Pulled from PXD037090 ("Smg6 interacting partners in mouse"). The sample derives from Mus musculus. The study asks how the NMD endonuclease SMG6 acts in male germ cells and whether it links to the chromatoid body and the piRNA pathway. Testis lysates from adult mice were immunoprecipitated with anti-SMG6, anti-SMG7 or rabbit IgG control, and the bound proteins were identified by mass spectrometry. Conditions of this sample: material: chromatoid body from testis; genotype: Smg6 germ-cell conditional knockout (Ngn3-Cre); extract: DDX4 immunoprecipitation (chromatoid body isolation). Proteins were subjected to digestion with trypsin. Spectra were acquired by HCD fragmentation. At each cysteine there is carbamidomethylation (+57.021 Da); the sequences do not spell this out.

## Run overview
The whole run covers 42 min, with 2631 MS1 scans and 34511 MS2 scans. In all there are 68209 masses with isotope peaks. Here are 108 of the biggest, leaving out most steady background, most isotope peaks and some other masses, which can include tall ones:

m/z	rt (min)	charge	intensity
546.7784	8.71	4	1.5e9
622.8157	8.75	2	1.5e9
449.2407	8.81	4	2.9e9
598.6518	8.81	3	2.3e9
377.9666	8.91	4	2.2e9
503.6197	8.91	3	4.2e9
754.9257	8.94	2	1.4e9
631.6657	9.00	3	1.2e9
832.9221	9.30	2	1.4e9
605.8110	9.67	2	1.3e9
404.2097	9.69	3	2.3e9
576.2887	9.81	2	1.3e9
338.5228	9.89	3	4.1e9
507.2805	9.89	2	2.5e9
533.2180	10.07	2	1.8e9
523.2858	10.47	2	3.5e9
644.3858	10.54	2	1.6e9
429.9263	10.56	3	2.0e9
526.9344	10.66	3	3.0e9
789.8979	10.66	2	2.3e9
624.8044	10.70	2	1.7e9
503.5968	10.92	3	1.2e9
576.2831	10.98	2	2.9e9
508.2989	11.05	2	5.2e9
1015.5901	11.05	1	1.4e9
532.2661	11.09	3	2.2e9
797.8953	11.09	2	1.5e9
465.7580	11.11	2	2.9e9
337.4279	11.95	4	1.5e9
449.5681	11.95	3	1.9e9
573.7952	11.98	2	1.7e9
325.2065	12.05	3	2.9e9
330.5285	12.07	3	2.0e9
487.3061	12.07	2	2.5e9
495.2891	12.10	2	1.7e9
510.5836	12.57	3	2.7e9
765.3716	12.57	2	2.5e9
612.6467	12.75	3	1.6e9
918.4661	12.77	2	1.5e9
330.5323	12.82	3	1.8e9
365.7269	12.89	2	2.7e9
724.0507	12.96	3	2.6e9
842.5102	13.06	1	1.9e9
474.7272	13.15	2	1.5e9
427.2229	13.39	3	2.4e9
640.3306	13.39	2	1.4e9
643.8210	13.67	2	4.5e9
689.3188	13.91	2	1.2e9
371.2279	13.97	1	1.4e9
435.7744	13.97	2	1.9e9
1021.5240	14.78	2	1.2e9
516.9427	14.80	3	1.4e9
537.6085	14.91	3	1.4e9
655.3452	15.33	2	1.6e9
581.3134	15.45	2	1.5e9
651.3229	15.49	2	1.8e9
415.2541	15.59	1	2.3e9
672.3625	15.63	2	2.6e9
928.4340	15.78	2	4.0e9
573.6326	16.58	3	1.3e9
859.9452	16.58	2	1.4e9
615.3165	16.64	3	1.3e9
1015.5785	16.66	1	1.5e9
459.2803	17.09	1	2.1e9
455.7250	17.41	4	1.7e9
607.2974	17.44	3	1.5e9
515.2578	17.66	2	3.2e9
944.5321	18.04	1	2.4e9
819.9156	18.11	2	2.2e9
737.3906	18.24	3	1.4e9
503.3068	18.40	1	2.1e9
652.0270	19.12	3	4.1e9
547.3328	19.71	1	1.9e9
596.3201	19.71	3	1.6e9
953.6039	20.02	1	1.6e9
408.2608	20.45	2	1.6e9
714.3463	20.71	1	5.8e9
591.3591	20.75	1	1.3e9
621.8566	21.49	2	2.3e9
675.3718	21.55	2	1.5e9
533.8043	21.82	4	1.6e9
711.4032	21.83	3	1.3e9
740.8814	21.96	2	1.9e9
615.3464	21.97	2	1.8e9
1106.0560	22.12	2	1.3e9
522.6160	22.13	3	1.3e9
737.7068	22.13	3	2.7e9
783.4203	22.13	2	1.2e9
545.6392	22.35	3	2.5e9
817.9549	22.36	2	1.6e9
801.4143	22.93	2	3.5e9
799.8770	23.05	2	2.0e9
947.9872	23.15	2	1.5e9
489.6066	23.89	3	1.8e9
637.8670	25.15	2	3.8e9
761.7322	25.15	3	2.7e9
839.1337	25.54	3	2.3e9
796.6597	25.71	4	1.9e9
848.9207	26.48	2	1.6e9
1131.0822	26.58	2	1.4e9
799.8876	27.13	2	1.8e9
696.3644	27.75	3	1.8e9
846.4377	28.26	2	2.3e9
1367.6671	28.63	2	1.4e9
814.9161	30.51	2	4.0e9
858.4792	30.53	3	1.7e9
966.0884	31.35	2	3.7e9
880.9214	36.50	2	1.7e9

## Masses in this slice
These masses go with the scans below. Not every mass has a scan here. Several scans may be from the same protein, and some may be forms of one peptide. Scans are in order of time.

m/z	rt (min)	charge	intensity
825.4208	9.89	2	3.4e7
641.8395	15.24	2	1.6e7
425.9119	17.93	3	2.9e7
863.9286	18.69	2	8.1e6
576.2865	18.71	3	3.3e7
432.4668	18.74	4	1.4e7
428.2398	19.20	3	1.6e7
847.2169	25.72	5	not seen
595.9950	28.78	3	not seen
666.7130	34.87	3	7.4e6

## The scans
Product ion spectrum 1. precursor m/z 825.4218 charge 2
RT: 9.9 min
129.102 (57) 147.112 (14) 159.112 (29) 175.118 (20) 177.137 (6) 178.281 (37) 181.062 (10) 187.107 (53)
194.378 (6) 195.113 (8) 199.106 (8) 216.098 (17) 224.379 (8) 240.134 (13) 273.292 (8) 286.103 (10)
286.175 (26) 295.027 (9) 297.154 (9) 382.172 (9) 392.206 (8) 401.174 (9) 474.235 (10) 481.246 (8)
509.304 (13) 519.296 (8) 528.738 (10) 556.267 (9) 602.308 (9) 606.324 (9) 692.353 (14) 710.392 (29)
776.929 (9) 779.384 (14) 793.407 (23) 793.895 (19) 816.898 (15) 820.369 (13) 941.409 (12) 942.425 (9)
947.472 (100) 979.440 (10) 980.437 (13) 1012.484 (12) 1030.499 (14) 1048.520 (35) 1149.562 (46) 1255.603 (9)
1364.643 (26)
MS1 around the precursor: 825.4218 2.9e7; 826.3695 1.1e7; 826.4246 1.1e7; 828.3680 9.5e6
What each peak is: y10 (947.472), y1-H2O (129.102), b2 (187.107), y12 (1149.562), y11 (1048.520), a2 (159.112), b3 (286.175), y14 (1364.643), int SQ (216.098), prec-NH3++ (816.898), y11-H2O (1030.499), y8 (779.384), y7 (692.353), y1 (147.112), y10++ (474.235), int PASSNV (556.267), b6 (602.308), y4 (392.206), int TP (199.106)
Top candidate: SVVSQTTPASSNVASSK, almost certain

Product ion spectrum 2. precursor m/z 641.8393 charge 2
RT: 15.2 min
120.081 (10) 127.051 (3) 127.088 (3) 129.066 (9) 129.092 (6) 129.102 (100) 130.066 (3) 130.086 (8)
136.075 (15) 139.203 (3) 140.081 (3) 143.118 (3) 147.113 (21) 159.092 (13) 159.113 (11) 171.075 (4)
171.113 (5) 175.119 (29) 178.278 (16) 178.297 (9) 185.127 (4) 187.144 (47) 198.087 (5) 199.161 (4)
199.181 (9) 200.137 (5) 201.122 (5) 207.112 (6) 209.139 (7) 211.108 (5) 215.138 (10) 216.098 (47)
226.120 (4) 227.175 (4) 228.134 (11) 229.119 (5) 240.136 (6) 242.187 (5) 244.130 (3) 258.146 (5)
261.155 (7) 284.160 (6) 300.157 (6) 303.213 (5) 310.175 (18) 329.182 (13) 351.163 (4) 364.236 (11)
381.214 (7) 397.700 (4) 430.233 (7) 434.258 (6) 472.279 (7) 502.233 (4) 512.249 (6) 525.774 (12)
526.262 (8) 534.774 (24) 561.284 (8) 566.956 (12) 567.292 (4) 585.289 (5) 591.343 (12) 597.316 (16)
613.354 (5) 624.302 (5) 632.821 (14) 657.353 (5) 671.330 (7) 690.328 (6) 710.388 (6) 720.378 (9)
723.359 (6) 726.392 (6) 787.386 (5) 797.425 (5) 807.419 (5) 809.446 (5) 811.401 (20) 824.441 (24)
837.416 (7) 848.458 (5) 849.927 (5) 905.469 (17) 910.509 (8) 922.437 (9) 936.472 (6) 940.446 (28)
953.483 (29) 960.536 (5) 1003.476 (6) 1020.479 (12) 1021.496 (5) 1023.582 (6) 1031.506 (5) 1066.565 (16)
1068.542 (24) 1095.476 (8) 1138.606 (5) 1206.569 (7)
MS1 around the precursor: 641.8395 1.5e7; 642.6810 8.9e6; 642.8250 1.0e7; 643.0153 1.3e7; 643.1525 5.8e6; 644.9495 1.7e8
What each peak is: y1-H2O (129.102), a2 (187.144), y8 (940.446), y9 (1068.542), y9++ (534.774), y1 (147.113), y7 (811.401), y2 (310.175), imm. Y (136.075), int KEA (329.182), y9-H2O++ (525.774), b2 (215.138), y8-H2O (922.437), y1-NH3 (130.086), y9-NH3++ (526.262), b4 (472.279), y3 (381.214), y4 (512.249), int EAV (300.157)
Top candidate: TLKEAVEMAYK, almost certain

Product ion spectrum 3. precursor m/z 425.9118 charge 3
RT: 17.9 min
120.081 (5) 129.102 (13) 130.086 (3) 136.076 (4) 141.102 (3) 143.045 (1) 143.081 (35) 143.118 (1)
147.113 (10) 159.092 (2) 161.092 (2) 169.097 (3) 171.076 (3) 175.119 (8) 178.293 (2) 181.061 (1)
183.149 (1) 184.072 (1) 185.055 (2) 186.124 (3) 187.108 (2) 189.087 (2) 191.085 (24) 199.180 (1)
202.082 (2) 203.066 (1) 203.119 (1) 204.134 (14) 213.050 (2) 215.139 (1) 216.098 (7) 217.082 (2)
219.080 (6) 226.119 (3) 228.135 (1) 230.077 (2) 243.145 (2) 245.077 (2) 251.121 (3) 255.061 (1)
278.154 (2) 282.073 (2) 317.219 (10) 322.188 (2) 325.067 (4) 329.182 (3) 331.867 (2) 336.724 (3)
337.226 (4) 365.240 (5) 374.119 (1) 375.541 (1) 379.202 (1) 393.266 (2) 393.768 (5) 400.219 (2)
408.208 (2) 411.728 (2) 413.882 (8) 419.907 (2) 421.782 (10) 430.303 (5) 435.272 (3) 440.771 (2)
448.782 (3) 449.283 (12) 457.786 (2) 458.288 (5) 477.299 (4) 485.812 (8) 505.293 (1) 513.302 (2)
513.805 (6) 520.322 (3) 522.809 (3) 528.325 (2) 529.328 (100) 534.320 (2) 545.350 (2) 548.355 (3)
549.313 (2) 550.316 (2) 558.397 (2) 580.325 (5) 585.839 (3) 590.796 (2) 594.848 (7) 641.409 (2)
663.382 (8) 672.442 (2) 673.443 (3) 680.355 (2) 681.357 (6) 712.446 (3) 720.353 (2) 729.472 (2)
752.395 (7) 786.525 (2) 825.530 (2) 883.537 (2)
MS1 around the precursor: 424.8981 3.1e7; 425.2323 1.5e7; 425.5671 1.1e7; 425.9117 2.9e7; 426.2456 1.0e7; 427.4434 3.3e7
What each peak is: y9++ (529.328), a2 (191.085), y7++ (421.782), y8++ (485.812), y1 (175.119), y10++ (594.848), b2 (219.080), y6++ (365.240), y8-NH3++ (477.299), y6-NH3 (712.446), y9-H2O++ (520.322), int SQL (329.182), y10-H2O++ (585.839), y7-NH3 (825.530), y4 (545.350), int SQLA (400.219), y4-NH3 (528.325), prec-H2O+++ (419.907), y5-NH3 (641.409), y6 (729.472)
Top candidate: SMSQLAILTRR, almost certain

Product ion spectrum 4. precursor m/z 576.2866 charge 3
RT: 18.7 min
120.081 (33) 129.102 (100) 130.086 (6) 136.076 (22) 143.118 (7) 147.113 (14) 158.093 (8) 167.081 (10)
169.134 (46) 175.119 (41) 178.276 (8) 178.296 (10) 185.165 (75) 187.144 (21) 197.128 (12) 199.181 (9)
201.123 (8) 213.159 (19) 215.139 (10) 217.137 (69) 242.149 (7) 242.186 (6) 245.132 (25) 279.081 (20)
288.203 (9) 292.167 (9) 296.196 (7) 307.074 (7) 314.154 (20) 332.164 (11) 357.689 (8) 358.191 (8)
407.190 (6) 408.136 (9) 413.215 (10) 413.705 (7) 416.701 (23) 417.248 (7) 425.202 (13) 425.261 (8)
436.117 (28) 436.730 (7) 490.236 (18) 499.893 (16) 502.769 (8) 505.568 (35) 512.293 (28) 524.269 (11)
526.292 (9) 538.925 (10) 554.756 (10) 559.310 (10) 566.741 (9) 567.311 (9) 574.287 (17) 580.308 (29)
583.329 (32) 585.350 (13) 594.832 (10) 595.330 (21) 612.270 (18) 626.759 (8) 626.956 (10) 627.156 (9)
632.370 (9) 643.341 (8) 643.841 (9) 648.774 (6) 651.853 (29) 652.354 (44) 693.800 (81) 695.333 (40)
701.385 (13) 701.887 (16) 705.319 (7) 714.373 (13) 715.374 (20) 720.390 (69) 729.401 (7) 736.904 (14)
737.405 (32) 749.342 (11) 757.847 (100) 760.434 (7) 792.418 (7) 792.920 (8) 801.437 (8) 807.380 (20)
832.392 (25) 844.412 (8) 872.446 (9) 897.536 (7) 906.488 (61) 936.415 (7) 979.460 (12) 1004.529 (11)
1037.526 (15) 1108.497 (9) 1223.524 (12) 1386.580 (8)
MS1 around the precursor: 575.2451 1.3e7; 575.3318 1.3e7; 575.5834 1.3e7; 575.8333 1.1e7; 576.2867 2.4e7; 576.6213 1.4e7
What each peak is: y11++ (757.847), y10++ (693.800), a2 (185.165), y1 (175.119), y5 (695.333), y11+++ (505.568), imm. F (120.081), y4 (580.308), y6 (832.392), y6++ (416.701), imm. Y (136.076), y12++ (807.380), b2 (213.159), y9++ (612.270), y7++ (490.236), y9 (1223.524), y7 (979.460), y8++ (554.756), int YDE (408.136), y8 (1108.497), y10 (1386.580), y1-NH3 (158.093), y3 (417.248), int KYD (407.190)
Top candidate: LVKYDEFHDYLER, almost certain

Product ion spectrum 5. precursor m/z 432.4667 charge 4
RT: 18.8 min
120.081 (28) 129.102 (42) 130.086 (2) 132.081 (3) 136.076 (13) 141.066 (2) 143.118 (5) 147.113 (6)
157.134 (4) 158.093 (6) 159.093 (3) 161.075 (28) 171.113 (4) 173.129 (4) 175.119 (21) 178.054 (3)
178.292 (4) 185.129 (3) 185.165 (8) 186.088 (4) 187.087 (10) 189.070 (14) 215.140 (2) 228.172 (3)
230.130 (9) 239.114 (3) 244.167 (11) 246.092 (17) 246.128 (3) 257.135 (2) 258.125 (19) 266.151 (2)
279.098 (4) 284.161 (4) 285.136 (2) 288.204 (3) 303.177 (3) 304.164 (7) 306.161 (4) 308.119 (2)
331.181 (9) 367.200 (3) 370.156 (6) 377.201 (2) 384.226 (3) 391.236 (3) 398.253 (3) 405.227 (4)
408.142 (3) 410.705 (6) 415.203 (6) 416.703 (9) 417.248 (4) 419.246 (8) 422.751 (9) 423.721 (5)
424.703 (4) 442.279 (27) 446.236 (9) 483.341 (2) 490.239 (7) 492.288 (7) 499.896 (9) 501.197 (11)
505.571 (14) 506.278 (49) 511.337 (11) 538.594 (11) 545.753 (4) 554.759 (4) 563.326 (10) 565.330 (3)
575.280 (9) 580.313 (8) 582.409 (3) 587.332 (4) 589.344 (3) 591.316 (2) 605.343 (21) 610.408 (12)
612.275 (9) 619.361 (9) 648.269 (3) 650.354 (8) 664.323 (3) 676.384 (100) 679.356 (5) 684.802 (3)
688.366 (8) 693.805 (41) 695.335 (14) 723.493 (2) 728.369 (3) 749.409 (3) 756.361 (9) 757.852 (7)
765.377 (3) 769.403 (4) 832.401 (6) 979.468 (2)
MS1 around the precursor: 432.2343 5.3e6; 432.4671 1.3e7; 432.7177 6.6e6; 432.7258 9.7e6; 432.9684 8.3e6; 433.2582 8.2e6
Same neutral mass as scan 4, in a different charge state and at about the same time. Shared peaks include that scan's y6++, y7, y7++, y8++, y9++, y10++, y11++ and y11+++.
What each peak is: y10++ (693.805), imm. F (120.081), y1 (175.119), y5 (695.335), y11+++ (505.571), imm. Y (136.076), y12+++ (538.594), y6++ (416.703), y9++ (612.275), y4 (580.313), a2 (185.165), y11++ (757.852), y2 (304.164), y7++ (490.239), y6 (832.401), y1-NH3 (158.093), y8++ (554.759), y8-H2O++ (545.753), y3 (417.248), y10-H2O++ (684.802), int VKY (391.236), int YDE (408.142), y7 (979.468)
Top candidate: LVKYDEFHDYLER, almost certain

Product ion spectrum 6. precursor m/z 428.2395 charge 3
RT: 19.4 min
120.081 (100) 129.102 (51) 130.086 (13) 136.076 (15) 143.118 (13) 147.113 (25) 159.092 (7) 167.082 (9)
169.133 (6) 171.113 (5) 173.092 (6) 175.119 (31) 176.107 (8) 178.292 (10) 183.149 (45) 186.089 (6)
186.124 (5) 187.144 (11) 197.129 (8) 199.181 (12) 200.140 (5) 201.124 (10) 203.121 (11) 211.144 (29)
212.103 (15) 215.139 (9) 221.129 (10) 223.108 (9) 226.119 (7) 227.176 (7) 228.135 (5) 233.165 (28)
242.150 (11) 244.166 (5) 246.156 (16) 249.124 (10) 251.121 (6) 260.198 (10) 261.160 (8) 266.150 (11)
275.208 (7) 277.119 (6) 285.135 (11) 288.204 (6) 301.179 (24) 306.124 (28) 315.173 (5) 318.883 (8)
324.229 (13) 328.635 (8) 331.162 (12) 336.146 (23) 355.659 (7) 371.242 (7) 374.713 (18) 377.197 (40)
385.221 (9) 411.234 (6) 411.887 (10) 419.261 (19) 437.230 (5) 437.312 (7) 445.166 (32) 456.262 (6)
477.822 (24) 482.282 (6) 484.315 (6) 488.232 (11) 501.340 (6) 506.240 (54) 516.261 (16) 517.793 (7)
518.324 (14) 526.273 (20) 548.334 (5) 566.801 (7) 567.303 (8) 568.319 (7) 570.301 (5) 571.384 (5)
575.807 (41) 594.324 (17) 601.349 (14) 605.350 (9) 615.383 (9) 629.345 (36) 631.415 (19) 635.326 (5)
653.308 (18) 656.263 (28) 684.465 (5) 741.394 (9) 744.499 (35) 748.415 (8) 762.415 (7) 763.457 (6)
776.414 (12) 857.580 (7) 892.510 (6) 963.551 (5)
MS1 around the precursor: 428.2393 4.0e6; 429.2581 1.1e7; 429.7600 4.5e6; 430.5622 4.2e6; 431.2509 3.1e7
What each peak is: imm. F (120.081), y1-H2O (129.102), y1 (147.113), y1-NH3 (130.086), a2 (221.129), b2 (249.124), y2 (275.208), y10++ (568.319), y9++ (517.793), y6 (763.457), y8++ (482.282), y7 (892.510), y8 (963.551)
Top candidate: FTAAEFEVLKK, highly likely

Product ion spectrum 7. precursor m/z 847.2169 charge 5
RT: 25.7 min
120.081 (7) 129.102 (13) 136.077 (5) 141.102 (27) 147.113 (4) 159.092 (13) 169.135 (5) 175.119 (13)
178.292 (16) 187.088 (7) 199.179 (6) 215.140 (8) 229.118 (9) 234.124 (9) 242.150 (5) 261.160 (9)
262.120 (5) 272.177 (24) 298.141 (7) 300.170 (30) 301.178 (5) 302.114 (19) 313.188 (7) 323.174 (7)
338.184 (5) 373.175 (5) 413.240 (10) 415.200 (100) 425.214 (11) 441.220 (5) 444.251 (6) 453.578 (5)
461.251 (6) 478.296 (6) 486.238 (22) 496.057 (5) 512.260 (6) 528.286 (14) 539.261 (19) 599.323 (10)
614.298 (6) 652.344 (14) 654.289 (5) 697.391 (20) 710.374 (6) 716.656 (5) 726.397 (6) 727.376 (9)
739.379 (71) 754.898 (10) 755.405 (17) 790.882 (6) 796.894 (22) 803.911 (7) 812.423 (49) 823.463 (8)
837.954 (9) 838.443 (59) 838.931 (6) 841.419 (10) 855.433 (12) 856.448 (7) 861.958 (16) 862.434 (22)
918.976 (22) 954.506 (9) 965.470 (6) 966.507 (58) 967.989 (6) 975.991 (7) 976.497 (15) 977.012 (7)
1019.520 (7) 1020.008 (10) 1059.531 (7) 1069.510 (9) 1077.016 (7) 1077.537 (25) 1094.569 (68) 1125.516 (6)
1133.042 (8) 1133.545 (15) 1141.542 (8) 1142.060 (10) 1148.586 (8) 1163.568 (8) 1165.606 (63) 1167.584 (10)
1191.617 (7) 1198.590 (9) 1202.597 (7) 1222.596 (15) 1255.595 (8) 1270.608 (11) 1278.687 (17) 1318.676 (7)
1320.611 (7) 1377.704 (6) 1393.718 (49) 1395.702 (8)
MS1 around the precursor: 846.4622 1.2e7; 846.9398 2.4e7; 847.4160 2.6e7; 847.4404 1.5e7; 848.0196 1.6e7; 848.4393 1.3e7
What each peak is: y14++ (812.423), y16++ (918.976), b14++ (796.894), y12++ (697.391), y13++ iso1 (755.405), y15++ (861.958), y20-NH3++ iso1 (1133.545), y17++ iso1 (976.497), y1 (175.119), b11 (1270.608), y13++ (754.898), b7 (841.419), a2 (234.124), b10 (1141.542), y20-NH3++ (1133.042), imm. F (120.081), y14-NH3++ (803.911), b35+++ (1320.611), y19++ (1077.016), y18++ (1019.520), y17++ (975.991), b4 (512.260), b6 (726.397), y8++ (478.296), b2 (262.120)
Top candidate: NFLHLTDKDGEPPQMLLEDSNNVDDSVHDRFIGPLPR as its M+1 isotope, almost certain

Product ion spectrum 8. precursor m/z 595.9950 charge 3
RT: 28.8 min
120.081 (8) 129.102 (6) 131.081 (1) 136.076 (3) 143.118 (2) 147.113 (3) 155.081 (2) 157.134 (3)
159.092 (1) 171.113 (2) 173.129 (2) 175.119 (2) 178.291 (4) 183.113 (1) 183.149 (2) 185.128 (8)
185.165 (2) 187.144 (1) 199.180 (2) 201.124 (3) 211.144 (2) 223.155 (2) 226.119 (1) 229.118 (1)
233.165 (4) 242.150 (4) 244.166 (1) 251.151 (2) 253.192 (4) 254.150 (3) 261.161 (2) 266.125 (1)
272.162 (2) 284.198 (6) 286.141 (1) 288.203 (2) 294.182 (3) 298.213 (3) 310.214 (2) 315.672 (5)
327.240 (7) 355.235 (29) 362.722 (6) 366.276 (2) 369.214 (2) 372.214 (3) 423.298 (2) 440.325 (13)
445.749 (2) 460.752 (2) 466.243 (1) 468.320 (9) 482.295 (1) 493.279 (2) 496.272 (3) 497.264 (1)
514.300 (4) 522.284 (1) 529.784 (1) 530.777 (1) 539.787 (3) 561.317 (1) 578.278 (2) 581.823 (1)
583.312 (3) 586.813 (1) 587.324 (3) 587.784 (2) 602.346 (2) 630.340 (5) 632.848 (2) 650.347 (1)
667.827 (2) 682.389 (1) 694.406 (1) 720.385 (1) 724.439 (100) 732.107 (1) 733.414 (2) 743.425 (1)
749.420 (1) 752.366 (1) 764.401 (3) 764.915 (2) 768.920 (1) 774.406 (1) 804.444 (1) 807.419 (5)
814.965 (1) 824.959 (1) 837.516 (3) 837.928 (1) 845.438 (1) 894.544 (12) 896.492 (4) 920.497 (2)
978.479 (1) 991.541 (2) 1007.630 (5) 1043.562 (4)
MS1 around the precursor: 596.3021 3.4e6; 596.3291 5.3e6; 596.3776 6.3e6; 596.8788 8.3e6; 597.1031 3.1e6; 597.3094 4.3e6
What each peak is: imm. F (120.081), y1-H2O (129.102), b5++ (315.672), b5 (630.340), y8 (1043.562), y7 (896.492), b9++ (583.312), b6++ (372.214), y1 (147.113), y2 (294.182), a2 (223.155), b4 (493.279), b2 (251.151), b7++ (445.749), a5 (602.346), b10++ (632.848), y13++ (824.959), y6 (749.420), b11++ (682.389), b6 (743.425)
Top candidate: HILEHIFFQVVEFK, highly likely
Probable second peptide in the scan: LALGIPLPELR, 2+, precursor 596.38. Ions: y1 (175.119), b2 (185.128), y2 (288.203), b3 (298.213), b4 (355.235), b5 (468.320), y4 (514.300), y6 (724.439), y7 (837.516), y8 (894.544), y9 (1007.630)

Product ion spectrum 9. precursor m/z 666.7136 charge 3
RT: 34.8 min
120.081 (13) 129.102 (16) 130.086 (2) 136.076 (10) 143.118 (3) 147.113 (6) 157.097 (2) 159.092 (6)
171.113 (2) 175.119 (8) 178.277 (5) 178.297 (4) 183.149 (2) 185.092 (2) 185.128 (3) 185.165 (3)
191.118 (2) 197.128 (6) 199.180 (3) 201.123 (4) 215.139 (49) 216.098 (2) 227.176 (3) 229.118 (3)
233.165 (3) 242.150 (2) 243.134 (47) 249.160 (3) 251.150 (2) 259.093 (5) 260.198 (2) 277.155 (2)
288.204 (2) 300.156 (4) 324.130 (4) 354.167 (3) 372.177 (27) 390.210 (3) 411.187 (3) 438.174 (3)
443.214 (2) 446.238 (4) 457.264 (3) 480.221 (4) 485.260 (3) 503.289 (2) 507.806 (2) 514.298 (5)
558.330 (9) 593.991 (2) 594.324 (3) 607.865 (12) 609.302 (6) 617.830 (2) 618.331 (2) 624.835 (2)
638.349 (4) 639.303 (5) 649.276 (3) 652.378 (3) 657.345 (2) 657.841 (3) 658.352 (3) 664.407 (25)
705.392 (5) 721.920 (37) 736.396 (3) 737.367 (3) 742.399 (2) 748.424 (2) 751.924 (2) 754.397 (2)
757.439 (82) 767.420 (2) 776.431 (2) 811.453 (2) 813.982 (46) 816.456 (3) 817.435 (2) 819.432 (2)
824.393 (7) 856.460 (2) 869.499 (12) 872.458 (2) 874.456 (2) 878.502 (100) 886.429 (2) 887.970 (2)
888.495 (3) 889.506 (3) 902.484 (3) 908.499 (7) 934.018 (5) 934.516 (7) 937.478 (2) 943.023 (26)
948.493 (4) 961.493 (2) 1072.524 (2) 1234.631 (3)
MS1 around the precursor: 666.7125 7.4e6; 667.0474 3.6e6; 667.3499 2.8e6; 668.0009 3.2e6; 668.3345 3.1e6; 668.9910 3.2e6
What each peak is: y16++ (878.502), y14++ (757.439), a2 (215.139), b2 (243.134), y15++ (813.982), y13++ (721.920), b3 (372.177), y17++ (943.023), y12++ (664.407), y11++ (607.865), y16-H2O++ (869.499), y10++ (558.330), y1 (175.119), y17-NH3++ (934.516), y17-H2O++ (934.018), int EE (259.093), int VT (201.123), int IAD (300.156), b3-H2O (354.167), a4 (457.264), b4 (485.260), int IA (185.128), int DL (229.118), int SP-CO (157.097), int EEIA (443.214), int SP (185.092), y9++ (507.806)
Top candidate: LEEIADLVTSVLSSPIRR, almost certain

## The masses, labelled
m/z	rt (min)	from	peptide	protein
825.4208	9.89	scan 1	SVVSQTTPASSNVASSK	Ppp4r3b
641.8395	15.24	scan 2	TLKEAVEMAYK	Usp47
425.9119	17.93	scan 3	SMSQLAILTRR	Usp47
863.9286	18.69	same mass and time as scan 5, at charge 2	LVKYDEFHDYLER	Usp47
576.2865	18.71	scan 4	LVKYDEFHDYLER	Usp47
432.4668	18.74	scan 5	LVKYDEFHDYLER	Usp47
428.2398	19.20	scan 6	FTAAEFEVLKK	Ift52
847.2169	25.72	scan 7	NFLHLTDKDGEPPQMLLEDSNNVDDSVHDRFIGPLPR as its M+1 isotope	Usp47
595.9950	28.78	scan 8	HILEHIFFQVVEFK	Ift52
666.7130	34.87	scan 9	LEEIADLVTSVLSSPIRR	Ppp4r3b

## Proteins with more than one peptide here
- Scans 1 and 9: 2 peptides of Serine/threonine-protein phosphatase 4 regulatory subunit 3B (Ppp4r3b, Q922R5). These scans cover residues 142-159 and 761-777 of its 820 residues.
- Scans 2, 3, 4, 5 and 7: 4 peptides of Ubiquitin carboxyl-terminal hydrolase 47 (Usp47, Q8BY87). These scans cover residues 123-159, 633-643, 658-670 and 1222-1232 of its 1376 residues.
- Scans 6 and 8: 2 peptides of Intraflagellar transport protein 52 homolog (Ift52, Q62559). These scans cover residues 65-75 and 406-419 of its 426 residues.